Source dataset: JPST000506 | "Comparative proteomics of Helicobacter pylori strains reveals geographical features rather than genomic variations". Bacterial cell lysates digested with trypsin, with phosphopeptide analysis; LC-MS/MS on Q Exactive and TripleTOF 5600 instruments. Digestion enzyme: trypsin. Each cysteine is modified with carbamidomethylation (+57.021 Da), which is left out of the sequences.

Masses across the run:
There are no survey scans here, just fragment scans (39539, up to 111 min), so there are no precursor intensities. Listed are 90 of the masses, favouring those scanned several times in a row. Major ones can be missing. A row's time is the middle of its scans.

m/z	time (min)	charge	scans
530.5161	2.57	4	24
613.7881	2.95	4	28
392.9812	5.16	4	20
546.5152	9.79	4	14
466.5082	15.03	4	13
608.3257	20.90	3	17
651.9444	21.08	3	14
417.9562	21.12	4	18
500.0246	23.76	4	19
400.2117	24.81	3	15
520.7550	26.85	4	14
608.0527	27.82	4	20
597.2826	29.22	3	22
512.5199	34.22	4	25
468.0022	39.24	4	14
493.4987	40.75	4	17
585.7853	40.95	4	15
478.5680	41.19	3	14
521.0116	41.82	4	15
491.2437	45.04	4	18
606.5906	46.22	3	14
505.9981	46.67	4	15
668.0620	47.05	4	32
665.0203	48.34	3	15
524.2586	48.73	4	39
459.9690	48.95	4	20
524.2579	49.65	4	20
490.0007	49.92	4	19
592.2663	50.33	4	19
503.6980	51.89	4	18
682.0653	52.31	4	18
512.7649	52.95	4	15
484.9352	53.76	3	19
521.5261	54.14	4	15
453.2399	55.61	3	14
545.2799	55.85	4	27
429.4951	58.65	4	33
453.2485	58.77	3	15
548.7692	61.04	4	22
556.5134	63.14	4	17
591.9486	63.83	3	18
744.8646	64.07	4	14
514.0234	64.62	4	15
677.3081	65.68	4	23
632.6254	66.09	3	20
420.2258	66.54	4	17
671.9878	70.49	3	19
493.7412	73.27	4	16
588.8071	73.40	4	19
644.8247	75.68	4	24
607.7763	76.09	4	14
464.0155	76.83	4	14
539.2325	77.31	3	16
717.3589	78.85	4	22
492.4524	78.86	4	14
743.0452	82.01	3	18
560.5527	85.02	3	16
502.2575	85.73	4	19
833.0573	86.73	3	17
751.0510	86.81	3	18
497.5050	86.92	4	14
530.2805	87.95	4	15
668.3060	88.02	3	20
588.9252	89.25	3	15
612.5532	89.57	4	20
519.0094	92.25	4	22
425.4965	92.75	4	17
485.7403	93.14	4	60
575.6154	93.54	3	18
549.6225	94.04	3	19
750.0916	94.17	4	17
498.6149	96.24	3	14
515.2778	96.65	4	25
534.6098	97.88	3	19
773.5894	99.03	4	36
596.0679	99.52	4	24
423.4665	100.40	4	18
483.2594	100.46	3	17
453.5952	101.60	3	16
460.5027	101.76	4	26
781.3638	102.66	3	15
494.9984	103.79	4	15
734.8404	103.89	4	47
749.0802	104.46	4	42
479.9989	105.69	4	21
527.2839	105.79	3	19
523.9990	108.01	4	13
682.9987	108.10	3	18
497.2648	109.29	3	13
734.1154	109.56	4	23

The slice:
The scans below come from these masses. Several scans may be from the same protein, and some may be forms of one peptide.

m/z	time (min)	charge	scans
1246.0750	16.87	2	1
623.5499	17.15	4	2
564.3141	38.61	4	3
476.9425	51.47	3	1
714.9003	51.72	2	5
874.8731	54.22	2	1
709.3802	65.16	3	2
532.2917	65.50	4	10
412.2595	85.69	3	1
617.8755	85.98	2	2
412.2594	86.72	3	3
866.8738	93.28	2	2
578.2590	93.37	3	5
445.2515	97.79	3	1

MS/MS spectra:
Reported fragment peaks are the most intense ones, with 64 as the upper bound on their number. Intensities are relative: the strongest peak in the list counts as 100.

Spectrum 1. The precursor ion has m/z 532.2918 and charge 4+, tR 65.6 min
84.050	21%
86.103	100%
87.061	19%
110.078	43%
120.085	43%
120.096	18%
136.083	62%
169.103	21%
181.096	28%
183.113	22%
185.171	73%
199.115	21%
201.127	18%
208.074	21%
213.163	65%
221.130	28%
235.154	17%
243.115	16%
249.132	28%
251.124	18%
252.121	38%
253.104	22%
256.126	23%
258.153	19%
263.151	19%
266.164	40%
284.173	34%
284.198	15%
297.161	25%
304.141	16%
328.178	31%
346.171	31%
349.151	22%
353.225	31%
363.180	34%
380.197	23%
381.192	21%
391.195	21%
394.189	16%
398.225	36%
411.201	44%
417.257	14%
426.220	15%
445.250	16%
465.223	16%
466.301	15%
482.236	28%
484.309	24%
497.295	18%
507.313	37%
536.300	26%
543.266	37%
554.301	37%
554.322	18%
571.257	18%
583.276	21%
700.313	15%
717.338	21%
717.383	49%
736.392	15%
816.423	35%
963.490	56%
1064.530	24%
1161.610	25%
Fragment matches: 284.173 is y(2); 398.225 is y(3); 497.295 is y(4); 554.301 is y(5); 717.383 is y(6); 816.423 is y(7); 963.490 is y(8); 1064.530 is y(9); 1161.610 is y(10); 213.163 is b(2); 484.309 is b(5); 266.164 is y(2)-H2O; 381.192 is y(3)-NH3; 700.313 is y(6)-NH3; 466.301 is b(5)-H2O; 185.171 is a(2); 256.126 is internal-SAP; 297.161 is internal-PAQ; 411.201 is internal-PAQN; 445.250 is internal-PTFV; 482.236 is internal-PAQNA
Peptide call: VIISAPAQNAPTFVYGVNHK
Assignment confidence: almost certain, 99%
Other candidates: none close
Protein: Type I glyceraldehyde-3-phosphate dehydrogenase (BIZ48_04405, A0A1Q9J984)

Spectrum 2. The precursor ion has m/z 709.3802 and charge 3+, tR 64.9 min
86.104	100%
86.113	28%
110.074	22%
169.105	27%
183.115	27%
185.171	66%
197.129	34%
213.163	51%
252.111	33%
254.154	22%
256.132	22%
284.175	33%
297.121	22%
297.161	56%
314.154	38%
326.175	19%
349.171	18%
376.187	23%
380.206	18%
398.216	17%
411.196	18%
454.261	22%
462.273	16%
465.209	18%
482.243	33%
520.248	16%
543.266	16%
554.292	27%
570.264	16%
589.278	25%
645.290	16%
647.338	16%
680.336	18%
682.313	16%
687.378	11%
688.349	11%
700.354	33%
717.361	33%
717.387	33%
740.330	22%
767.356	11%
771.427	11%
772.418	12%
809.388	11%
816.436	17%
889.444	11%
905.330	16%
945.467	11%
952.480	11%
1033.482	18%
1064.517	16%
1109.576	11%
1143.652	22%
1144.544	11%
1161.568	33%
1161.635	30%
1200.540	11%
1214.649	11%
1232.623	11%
The same neutral mass as scan 1, at another charge. Recurring here: scan 1's b(2), y(2), y(3), y(5), y(7), y(9) and y(10).
Fragment matches: 284.175 is y(2); 398.216 is y(3); 554.292 is y(5); 717.361 is y(6); 816.436 is y(7); 482.243 is y(8)++; 1064.517 is y(9); 1161.635 is y(10); 1232.623 is y(11); 213.163 is b(2); 380.206 is y(3)-H2O; 700.354 is y(6)-NH3; 1144.544 is y(10)-NH3; 1214.649 is y(11)-H2O; 185.171 is a(2); 256.132 is internal-SAP; 411.196 is internal-PAQN; 110.074 is immonium H
Peptide call: VIISAPAQNAPTFVYGVNHK
Assignment confidence: almost certain, 99%
Other candidates: none close
Protein: Type I glyceraldehyde-3-phosphate dehydrogenase (BIZ48_04405, A0A1Q9J984)

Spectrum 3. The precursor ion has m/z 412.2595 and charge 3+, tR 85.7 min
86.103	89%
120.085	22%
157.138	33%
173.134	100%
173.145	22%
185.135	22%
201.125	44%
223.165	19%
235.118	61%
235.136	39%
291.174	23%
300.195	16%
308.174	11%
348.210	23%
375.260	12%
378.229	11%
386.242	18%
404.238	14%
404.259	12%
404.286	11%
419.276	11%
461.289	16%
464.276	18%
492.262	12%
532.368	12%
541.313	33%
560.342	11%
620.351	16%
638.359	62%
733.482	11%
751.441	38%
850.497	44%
Fragment matches: 291.174 is y(3); 404.259 is y(4); 541.313 is y(5); 638.359 is y(6); 751.441 is y(7); 850.497 is y(8); 185.135 is b(2); 386.242 is y(4)-H2O; 620.351 is y(6)-H2O; 157.138 is a(2); 300.195 is internal-SLV; 308.174 is internal-HLG; 348.210 is internal-LPH; 461.289 is internal-LPHL; 492.262 is internal-PHLGS
Peptide call: AISLVLPHLGSK
Assignment confidence: almost certain, 99%
Other candidates: none close
Protein: Type I glyceraldehyde-3-phosphate dehydrogenase (BIZ48_04405, A0A1Q9J984)

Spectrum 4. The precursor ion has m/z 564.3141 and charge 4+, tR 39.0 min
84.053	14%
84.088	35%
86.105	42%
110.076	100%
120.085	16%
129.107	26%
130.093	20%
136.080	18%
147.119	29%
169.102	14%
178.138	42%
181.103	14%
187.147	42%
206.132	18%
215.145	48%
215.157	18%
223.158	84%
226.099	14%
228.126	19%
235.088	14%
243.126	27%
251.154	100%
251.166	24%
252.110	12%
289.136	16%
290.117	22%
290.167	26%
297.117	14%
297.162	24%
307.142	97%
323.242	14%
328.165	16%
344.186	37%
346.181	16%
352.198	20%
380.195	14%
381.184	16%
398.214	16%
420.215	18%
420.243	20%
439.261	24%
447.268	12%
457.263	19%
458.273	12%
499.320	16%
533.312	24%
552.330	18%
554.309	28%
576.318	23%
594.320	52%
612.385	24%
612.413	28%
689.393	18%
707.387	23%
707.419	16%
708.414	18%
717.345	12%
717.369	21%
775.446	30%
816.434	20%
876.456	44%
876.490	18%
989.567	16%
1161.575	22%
Against scan 1, this peptide measures about 128.09 Da heavier. Recurring here: that scan's y(3), y(5), y(6) and y(7). Moved by the same mass: that scan's b(5) to 612.413 (b(6) here).
Fragment matches: 398.214 is y(3); 554.309 is y(5); 717.369 is y(6); 816.434 is y(7); 1161.575 is y(10); 612.413 is b(6); 381.184 is y(3)-NH3; 323.242 is b(3)-H2O
Peptide call: KVIISAPAQNAPTFVYGVNHK
Assignment confidence: highly likely, 90%
Other candidates: none close
Protein: Type I glyceraldehyde-3-phosphate dehydrogenase (BIZ48_04405, A0A1Q9J984)
Likely also present: HLTIELLCK, 2+, precursor 563.82. Ions: 251.154 is b(2); 307.142 is y(2); 352.198 is b(3); 533.312 is y(4); 594.320 is b(5); 707.419 is b(6); 775.446 is y(6); 876.490 is y(7); 989.567 is y(8)

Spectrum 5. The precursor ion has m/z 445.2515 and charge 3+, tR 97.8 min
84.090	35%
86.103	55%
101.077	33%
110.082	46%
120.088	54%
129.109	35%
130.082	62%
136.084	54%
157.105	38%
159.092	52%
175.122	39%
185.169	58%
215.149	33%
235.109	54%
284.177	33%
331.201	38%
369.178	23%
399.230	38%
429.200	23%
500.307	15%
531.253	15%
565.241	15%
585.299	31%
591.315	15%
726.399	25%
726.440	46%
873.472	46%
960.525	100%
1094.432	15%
Fragment matches: -
Peptide call: unidentified

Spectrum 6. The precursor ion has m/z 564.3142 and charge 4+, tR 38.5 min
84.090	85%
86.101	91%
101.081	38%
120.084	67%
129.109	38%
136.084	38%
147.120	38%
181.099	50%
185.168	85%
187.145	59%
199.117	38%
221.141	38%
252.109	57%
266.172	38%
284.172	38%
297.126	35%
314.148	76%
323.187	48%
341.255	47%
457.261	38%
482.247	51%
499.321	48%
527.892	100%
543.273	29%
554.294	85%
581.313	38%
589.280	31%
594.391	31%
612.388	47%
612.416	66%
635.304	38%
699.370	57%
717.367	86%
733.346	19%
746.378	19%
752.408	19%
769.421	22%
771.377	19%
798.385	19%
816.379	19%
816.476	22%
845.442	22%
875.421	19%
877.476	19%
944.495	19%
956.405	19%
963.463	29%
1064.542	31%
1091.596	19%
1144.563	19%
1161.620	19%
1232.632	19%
Compared with scan 1, this peptide measures about 128.09 Da heavier. Recurring here: scan 1's y(2), y(5), y(6), y(9) and y(10). Moved by the same mass: scan 1's b(2) to 341.255 (b(3) here).
Fragment matches: 284.172 is y(2); 554.294 is y(5); 717.367 is y(6); 482.247 is y(8)++; 1064.542 is y(9); 1161.620 is y(10); 581.313 is y(10)++; 1232.632 is y(11); 341.255 is b(3); 612.416 is b(6); 769.421 is b(15)++; 1144.563 is y(10)-NH3; 594.391 is b(6)-H2O; 314.148 is internal-AQN
Peptide call: KVIISAPAQNAPTFVYGVNHK
Assignment confidence: highly likely, 90%
Other candidates: none close
Protein: Type I glyceraldehyde-3-phosphate dehydrogenase (BIZ48_04405, A0A1Q9J984)

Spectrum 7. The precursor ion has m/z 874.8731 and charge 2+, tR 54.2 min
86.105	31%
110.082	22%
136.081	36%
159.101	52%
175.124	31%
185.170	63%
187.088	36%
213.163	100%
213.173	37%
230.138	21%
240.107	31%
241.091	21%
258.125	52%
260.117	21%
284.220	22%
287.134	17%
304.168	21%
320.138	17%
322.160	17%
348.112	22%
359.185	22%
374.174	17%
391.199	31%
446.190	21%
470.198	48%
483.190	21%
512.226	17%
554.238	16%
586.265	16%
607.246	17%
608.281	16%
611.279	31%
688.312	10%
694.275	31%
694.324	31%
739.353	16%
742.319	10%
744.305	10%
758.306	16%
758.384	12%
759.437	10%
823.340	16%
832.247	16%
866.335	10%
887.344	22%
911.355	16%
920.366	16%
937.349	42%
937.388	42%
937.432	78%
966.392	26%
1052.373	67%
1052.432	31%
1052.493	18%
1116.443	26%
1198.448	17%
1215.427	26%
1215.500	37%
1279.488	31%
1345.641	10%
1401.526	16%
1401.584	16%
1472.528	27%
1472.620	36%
Fragment matches: 175.124 is y(1); 304.168 is y(2); 391.199 is y(3); 554.238 is y(4); 611.279 is y(5); 758.306 is y(6); 887.344 is y(7); 1116.443 is y(9); 1279.488 is y(10); 213.163 is b(2); 287.134 is y(2)-NH3; 374.174 is y(3)-NH3; 694.324 is y(6)-CH4SO; 1052.432 is y(9)-CH4SO; 1215.500 is y(10)-CH4SO; 1401.584 is y(11)-CH4SO; 1472.620 is y(12)-CH4SO; 185.170 is a(2)
Peptide call: VLAWYDNEM[Oxidation]GYSER
Assignment confidence: almost certain, 99%
Other candidates: none close
Protein: Type I glyceraldehyde-3-phosphate dehydrogenase (BIZ48_04405, A0A1Q9J984)

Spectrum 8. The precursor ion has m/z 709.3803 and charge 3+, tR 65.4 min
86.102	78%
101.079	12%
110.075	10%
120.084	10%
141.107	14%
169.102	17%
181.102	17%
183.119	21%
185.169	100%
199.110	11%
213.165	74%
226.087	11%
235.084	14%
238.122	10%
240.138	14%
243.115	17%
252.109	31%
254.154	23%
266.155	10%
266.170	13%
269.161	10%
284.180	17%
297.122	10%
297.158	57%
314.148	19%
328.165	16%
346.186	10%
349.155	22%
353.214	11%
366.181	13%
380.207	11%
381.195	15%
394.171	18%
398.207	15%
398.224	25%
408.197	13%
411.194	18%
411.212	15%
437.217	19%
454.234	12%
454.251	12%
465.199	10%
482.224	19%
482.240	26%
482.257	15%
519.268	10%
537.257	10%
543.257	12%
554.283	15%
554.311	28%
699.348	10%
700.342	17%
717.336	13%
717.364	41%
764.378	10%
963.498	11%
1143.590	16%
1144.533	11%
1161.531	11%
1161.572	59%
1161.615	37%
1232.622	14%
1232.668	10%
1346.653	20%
Same precursor as scan 2. The peaks in common include that scan's b(2), y(2), y(3), y(6), y(10) and y(11).
Fragment matches: 284.180 is y(2); 398.207 is y(3); 554.311 is y(5); 717.364 is y(6); 963.498 is y(8); 482.257 is y(8)++; 1161.615 is y(10); 1232.622 is y(11); 1346.653 is y(12); 213.165 is b(2); 380.207 is y(3)-H2O; 381.195 is y(3)-NH3; 537.257 is y(5)-NH3; 700.342 is y(6)-NH3; 1143.590 is y(10)-H2O; 1144.533 is y(10)-NH3; 764.378 is y(14)-H2O++; 185.169 is a(2); 240.138 is internal-APA; 297.158 is internal-PAQ; 314.148 is internal-AQN; 408.197 is internal-GVNH; 411.194 is internal-PAQN; 482.240 is internal-PAQNA
Peptide call: VIISAPAQNAPTFVYGVNHK
Assignment confidence: highly likely, 90%
Other candidates: none close
Protein: Type I glyceraldehyde-3-phosphate dehydrogenase (BIZ48_04405, A0A1Q9J984)

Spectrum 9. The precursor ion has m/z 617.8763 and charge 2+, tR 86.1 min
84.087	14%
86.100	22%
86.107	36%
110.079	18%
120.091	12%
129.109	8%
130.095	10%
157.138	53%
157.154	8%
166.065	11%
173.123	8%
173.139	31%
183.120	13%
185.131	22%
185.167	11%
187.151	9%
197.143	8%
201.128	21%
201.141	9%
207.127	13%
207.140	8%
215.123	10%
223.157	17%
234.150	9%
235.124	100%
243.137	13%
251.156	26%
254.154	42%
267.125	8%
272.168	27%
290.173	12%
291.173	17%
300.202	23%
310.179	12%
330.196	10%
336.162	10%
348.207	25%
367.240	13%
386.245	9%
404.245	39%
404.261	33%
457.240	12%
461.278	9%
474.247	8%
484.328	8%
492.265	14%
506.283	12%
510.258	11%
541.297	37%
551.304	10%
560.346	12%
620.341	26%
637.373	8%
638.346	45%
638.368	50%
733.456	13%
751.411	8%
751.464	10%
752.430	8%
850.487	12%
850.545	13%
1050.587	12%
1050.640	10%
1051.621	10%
The same neutral mass as scan 3, at another charge and at about the same time. Shared peaks include that scan's b(2), y(3) and y(6).
Fragment matches: 234.150 is y(2); 291.173 is y(3); 404.245 is y(4); 541.297 is y(5); 638.368 is y(6); 751.464 is y(7); 850.545 is y(8); 1050.640 is y(10); 185.131 is b(2); 272.168 is b(3); 484.328 is b(5); 386.245 is y(4)-H2O; 620.341 is y(6)-H2O; 733.456 is y(7)-H2O; 254.154 is b(3)-H2O; 367.240 is b(4)-H2O; 157.138 is a(2); 348.207 is internal-LPH; 492.265 is internal-PHLGS; 86.100 is immonium L/I
Peptide call: AISLVLPHLGSK
Assignment confidence: almost certain, 99%
Other candidates: none close
Protein: Type I glyceraldehyde-3-phosphate dehydrogenase (BIZ48_04405, A0A1Q9J984)

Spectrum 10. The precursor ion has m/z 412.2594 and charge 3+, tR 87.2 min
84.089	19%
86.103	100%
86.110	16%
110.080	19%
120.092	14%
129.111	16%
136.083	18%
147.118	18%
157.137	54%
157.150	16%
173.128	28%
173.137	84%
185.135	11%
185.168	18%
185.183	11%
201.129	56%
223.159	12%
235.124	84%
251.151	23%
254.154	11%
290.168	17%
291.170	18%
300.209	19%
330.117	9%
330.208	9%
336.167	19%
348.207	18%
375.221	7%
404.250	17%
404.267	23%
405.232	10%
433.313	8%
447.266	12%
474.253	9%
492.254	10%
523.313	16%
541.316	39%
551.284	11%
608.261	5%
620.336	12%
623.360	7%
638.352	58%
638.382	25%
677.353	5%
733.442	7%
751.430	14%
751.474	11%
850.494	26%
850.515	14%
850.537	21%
The same precursor as scan 3, but 2 min later. Shared peaks include that scan's b(2), y(3), y(4), y(5), y(6), y(7) and y(8).
Fragment matches: 147.118 is y(1); 291.170 is y(3); 404.250 is y(4); 541.316 is y(5); 638.352 is y(6); 751.430 is y(7); 850.515 is y(8); 185.135 is b(2); 523.313 is y(5)-H2O; 620.336 is y(6)-H2O; 733.442 is y(7)-H2O; 254.154 is b(3)-H2O; 157.137 is a(2); 348.207 is internal-LPH; 405.232 is internal-PHLG; 492.254 is internal-PHLGS
Peptide call: AISLVLPHLGSK
Assignment confidence: almost certain, 99%
Other candidates: none close
Protein: Type I glyceraldehyde-3-phosphate dehydrogenase (BIZ48_04405, A0A1Q9J984)

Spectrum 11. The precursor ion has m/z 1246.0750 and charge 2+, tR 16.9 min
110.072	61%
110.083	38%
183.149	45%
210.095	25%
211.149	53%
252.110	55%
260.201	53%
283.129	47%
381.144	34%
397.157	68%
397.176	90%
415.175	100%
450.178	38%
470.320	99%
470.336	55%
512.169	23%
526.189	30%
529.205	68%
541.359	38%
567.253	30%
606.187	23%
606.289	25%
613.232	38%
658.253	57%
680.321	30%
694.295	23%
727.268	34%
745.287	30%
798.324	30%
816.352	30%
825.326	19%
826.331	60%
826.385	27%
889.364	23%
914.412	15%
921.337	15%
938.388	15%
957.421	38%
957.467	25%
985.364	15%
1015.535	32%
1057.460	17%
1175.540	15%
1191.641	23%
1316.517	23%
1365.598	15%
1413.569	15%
Fragment matches: 260.201 is y(2); 470.336 is y(4); 541.359 is y(5); 1015.535 is y(10); 415.175 is b(3); 529.205 is b(4); 658.253 is b(5); 745.287 is b(6); 957.421 is b(8); 397.157 is b(3)-H2O; 512.169 is b(4)-NH3; 727.268 is b(6)-H2O; 826.331 is b(7)-H2O; 606.289 is b(11)-H2O++; 252.110 is internal-HN; 381.144 is internal-HNE; 110.072 is immonium H
Peptide call: NYHNESVISNASCTTNASAPLLK
Assignment confidence: highly likely, 90%
Other candidates: none close
Protein: a variant or close relative of Type I glyceraldehyde-3-phosphate dehydrogenase (BIZ48_04405, A0A1Q9J984)

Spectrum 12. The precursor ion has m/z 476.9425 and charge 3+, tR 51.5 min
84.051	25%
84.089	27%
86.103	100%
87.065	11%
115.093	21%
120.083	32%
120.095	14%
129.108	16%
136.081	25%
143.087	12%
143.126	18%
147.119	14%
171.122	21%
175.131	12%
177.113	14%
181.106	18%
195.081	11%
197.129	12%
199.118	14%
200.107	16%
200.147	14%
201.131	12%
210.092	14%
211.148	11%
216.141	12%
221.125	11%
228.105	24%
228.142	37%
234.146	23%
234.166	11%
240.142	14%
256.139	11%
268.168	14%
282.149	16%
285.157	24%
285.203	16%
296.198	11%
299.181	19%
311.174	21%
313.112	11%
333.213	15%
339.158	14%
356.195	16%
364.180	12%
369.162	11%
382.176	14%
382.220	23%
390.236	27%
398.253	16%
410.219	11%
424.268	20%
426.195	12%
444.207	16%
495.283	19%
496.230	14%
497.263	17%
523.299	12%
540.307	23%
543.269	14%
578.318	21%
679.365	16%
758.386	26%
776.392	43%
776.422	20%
Fragment matches: 234.146 is y(2); 333.213 is y(3); 390.236 is y(4); 578.318 is y(6); 679.365 is y(7); 776.422 is y(8); 200.107 is b(3); 540.307 is b(6); 216.141 is y(2)-H2O; 523.299 is b(6)-NH3
Peptide call: AAGLNLIPTSTGVSK
Assignment confidence: more likely than not, 65%
Other candidates: AAGINLIPTSTGVSK (less likely, 35%)
Protein: Type I glyceraldehyde-3-phosphate dehydrogenase (BIZ48_04405, A0A1Q9J984)

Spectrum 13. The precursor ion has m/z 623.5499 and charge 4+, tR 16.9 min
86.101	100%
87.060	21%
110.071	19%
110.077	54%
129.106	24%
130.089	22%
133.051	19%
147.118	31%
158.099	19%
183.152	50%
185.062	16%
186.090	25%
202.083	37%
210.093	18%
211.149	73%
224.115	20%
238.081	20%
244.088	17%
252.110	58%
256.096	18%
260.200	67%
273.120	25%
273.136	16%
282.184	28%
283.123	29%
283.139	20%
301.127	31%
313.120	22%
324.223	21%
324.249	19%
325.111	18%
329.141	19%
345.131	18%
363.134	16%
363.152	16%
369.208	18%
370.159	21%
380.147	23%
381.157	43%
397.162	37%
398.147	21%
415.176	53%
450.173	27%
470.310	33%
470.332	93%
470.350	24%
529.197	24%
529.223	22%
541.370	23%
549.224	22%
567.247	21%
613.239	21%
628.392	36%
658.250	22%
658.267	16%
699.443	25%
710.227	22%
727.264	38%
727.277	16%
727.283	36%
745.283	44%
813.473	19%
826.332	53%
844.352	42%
The same neutral mass as scan 11, at another charge and at about the same time. The peaks in common include that scan's b(3), b(5), b(6), y(2), y(4) and y(5).
Fragment matches: 147.118 is y(1); 260.200 is y(2); 470.332 is y(4); 541.370 is y(5); 628.392 is y(6); 699.443 is y(7); 813.473 is y(8); 415.176 is b(3); 529.223 is b(4); 658.250 is b(5); 745.283 is b(6); 844.352 is b(7); 130.089 is y(1)-NH3; 397.162 is b(3)-H2O; 398.147 is b(3)-NH3; 256.096 is b(4)-H2O++; 727.277 is b(6)-H2O; 826.332 is b(7)-H2O; 273.120 is internal-SNA; 282.184 is internal-APL; 324.223 is internal-PLL; 363.134 is internal-CTT; 369.208 is internal-SAPL; 110.071 is immonium H
Peptide call: NYHNESVISNASCTTNASAPLLK
Assignment confidence: almost certain, 99%
Other candidates: none close
Protein: a variant or close relative of Type I glyceraldehyde-3-phosphate dehydrogenase (BIZ48_04405, A0A1Q9J984)

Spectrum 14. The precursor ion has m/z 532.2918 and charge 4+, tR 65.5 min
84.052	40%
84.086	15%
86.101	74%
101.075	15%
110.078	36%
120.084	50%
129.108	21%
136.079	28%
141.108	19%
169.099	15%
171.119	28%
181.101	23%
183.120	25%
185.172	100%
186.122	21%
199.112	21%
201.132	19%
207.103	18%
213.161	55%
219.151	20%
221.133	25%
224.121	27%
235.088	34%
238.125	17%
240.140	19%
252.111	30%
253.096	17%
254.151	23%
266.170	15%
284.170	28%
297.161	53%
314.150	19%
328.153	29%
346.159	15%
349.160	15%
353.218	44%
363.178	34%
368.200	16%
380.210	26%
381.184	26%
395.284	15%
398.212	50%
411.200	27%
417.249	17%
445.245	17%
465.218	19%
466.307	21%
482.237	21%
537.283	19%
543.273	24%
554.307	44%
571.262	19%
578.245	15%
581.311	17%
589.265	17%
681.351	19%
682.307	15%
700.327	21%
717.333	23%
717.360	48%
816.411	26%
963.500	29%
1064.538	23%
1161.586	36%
The same precursor as scan 1 and at about the same time. Shared peaks include scan 1's b(2), y(2), y(5), y(7), y(8), y(9) and y(10).
Fragment matches: 284.170 is y(2); 398.212 is y(3); 554.307 is y(5); 717.360 is y(6); 816.411 is y(7); 963.500 is y(8); 482.237 is y(8)++; 1064.538 is y(9); 1161.586 is y(10); 581.311 is y(10)++; 213.161 is b(2); 381.184 is y(3)-NH3; 537.283 is y(5)-NH3; 700.327 is y(6)-NH3; 466.307 is b(5)-H2O; 185.172 is a(2); 411.200 is internal-PAQN; 445.245 is internal-PTFV
Peptide call: VIISAPAQNAPTFVYGVNHK
Assignment confidence: highly likely, 90%
Other candidates: none close
Protein: Type I glyceraldehyde-3-phosphate dehydrogenase (BIZ48_04405, A0A1Q9J984)

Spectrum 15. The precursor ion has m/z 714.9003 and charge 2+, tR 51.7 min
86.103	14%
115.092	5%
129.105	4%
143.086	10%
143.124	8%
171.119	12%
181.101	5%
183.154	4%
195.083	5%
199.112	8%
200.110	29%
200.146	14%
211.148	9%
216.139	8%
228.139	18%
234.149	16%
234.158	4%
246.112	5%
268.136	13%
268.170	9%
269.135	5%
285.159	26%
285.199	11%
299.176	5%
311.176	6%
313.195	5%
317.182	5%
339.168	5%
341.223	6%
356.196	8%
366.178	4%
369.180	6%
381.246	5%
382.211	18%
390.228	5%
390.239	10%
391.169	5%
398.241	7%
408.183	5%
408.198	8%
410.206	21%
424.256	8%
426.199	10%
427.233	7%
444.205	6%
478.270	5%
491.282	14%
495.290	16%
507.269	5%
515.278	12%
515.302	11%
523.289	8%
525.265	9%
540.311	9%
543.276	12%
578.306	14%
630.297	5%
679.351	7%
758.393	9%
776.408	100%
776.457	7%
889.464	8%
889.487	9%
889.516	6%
Fragment matches: 234.149 is y(2); 390.239 is y(4); 491.282 is y(5); 578.306 is y(6); 679.351 is y(7); 776.408 is y(8); 889.487 is y(9); 143.086 is b(2); 200.110 is b(3); 313.195 is b(4); 427.233 is b(5); 540.311 is b(6); 129.105 is y(1)-H2O; 216.139 is y(2)-H2O; 758.393 is y(8)-H2O; 410.206 is b(5)-NH3; 523.289 is b(6)-NH3; 181.101 is internal-PT-H2O; 183.154 is internal-IP-CO; 199.112 is internal-PT; 211.148 is internal-IP; 228.139 is internal-LN; 246.112 is internal-STG; 285.159 is internal-GLN; 341.223 is internal-LNL; 356.196 is internal-AGLN; 398.241 is internal-GLNL; 444.205 is internal-PTSTG; 543.276 is internal-PTSTGV
Peptide call: AAGLNLIPTSTGVSK
Assignment confidence: more likely than not, 65%
Other candidates: AAGINLIPTSTGVSK (less likely, 35%)
Protein: Type I glyceraldehyde-3-phosphate dehydrogenase (BIZ48_04405, A0A1Q9J984)

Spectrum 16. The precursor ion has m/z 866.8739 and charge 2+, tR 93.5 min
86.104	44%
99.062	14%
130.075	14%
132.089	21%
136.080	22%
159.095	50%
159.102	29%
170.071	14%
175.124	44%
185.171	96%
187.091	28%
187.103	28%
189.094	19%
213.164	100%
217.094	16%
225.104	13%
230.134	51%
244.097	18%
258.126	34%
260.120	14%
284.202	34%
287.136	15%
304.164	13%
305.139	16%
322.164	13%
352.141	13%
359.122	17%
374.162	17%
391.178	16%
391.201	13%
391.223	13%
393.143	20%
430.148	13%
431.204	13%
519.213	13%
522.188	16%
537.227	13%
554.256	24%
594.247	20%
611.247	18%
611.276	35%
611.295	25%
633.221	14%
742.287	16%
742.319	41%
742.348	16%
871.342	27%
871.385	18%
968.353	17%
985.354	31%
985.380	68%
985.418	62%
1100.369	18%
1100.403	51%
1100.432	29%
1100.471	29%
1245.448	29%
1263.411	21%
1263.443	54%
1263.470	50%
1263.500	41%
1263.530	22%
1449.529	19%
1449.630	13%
Compared with scan 7, the neutral mass is about 16.00 Da lighter. Recurring here: scan 7's b(2), y(1), y(2), y(3) and y(5). Moved by the same mass: scan 7's y(6) to 742.319, y(7) to 871.342, y(9) to 1100.432, y(10) to 1263.500.
Fragment matches: 175.124 is y(1); 304.164 is y(2); 391.201 is y(3); 554.256 is y(4); 611.276 is y(5); 742.319 is y(6); 871.342 is y(7); 985.418 is y(8); 1100.432 is y(9); 1263.500 is y(10); 1449.529 is y(11); 213.164 is b(2); 284.202 is b(3); 287.136 is y(2)-NH3; 374.162 is y(3)-NH3; 537.227 is y(4)-NH3; 594.247 is y(5)-NH3; 968.353 is y(8)-NH3; 1245.448 is y(10)-H2O; 185.171 is a(2); 359.122 is internal-DNE; 393.143 is internal-YDN; 522.188 is internal-YDNE
Peptide call: VLAWYDNEMGYSER
Assignment confidence: almost certain, 99%
Other candidates: none close
Protein: Type I glyceraldehyde-3-phosphate dehydrogenase (BIZ48_04405, A0A1Q9J984)

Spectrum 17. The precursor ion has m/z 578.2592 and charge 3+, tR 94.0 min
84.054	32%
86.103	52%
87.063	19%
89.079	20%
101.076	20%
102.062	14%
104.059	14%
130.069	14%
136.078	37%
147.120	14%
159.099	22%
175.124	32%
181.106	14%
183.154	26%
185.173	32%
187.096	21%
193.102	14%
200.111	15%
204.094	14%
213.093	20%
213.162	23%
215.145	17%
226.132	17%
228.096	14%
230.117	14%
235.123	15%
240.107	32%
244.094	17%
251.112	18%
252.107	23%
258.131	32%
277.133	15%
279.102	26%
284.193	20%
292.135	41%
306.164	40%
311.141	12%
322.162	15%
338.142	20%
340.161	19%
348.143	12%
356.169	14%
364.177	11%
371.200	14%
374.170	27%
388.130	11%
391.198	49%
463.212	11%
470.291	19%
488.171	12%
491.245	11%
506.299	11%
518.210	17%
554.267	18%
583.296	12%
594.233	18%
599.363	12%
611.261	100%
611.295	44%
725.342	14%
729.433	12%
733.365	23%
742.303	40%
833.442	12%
The same neutral mass as scan 16, in a different charge state and at about the same time. The peaks in common include that scan's b(2), b(3), y(1), y(3), y(4) and y(6).
Fragment matches: 175.124 is y(1); 391.198 is y(3); 554.267 is y(4); 611.295 is y(5); 742.303 is y(6); 213.162 is b(2); 284.193 is b(3); 470.291 is b(4); 374.170 is y(3)-NH3; 187.096 is y(3)-H2O++; 594.233 is y(5)-NH3; 185.173 is a(2); 136.078 is immonium Y
Peptide call: VLAWYDNEMGYSER
Assignment confidence: almost certain, 99%
Other candidates: none close
Protein: Type I glyceraldehyde-3-phosphate dehydrogenase (BIZ48_04405, A0A1Q9J984)

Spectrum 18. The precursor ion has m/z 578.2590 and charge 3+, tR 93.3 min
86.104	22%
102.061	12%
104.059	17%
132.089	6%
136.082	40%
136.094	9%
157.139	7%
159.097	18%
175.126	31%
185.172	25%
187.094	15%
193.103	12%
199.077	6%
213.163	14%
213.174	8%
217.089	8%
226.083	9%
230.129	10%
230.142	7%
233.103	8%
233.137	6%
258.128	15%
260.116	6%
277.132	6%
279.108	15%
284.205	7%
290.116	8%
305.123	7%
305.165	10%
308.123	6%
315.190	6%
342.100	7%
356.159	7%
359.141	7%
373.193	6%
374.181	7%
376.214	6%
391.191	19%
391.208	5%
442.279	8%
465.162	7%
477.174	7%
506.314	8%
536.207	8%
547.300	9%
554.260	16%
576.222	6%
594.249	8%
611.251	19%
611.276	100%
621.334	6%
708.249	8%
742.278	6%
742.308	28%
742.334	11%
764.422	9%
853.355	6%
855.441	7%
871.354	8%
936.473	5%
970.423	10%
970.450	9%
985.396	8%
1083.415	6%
The same precursor as scan 17. The peaks in common include that scan's b(2), y(3), y(4) and y(6).
Fragment matches: 391.191 is y(3); 554.260 is y(4); 611.276 is y(5); 742.308 is y(6); 871.354 is y(7); 985.396 is y(8); 213.163 is b(2); 284.205 is b(3); 373.193 is y(3)-H2O; 374.181 is y(3)-NH3; 187.094 is y(3)-H2O++; 594.249 is y(5)-NH3; 853.355 is y(7)-H2O; 1083.415 is y(9)-NH3; 185.172 is a(2); 290.116 is internal-GYS-H2O; 308.123 is internal-GYS; 536.207 is internal-AWYD
Peptide call: VLAWYDNEMGYSER
Assignment confidence: almost certain, 99%
Other candidates: none close
Protein: Type I glyceraldehyde-3-phosphate dehydrogenase (BIZ48_04405, A0A1Q9J984)

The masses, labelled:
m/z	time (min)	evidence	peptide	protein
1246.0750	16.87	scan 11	NYHNESVISNASCTTNASAPLLK	a variant or close relative of Type I glyceraldehyde-3-phosphate dehydrogenase (A0A1Q9J984)
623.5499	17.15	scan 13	NYHNESVISNASCTTNASAPLLK	a variant or close relative of Type I glyceraldehyde-3-phosphate dehydrogenase (A0A1Q9J984)
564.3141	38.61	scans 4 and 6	KVIISAPAQNAPTFVYGVNHK	Type I glyceraldehyde-3-phosphate dehydrogenase (A0A1Q9J984)
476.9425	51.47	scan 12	AAGLNLIPTSTGVSK (I or L uncertain)	Type I glyceraldehyde-3-phosphate dehydrogenase (A0A1Q9J984)
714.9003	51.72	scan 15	AAGLNLIPTSTGVSK (I or L uncertain)	Type I glyceraldehyde-3-phosphate dehydrogenase (A0A1Q9J984)
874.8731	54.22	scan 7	VLAWYDNEM[Oxidation]GYSER	Type I glyceraldehyde-3-phosphate dehydrogenase (A0A1Q9J984)
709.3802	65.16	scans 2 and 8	VIISAPAQNAPTFVYGVNHK	Type I glyceraldehyde-3-phosphate dehydrogenase (A0A1Q9J984)
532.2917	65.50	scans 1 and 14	VIISAPAQNAPTFVYGVNHK	Type I glyceraldehyde-3-phosphate dehydrogenase (A0A1Q9J984)
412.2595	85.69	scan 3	AISLVLPHLGSK	Type I glyceraldehyde-3-phosphate dehydrogenase (A0A1Q9J984)
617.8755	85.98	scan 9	AISLVLPHLGSK	Type I glyceraldehyde-3-phosphate dehydrogenase (A0A1Q9J984)
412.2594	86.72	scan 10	AISLVLPHLGSK	Type I glyceraldehyde-3-phosphate dehydrogenase (A0A1Q9J984)
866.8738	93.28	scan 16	VLAWYDNEMGYSER	Type I glyceraldehyde-3-phosphate dehydrogenase (A0A1Q9J984)
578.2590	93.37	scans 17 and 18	VLAWYDNEMGYSER	Type I glyceraldehyde-3-phosphate dehydrogenase (A0A1Q9J984)
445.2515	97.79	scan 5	unassigned	-

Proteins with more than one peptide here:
- Scans 1, 2, 3, 4, 6, 7, 8, 9, 10, 11, 12, 13, 14, 15, 16, 17 and 18: 6 peptides of Type I glyceraldehyde-3-phosphate dehydrogenase (BIZ48_04405, A0A1Q9J984) or of its close relatives.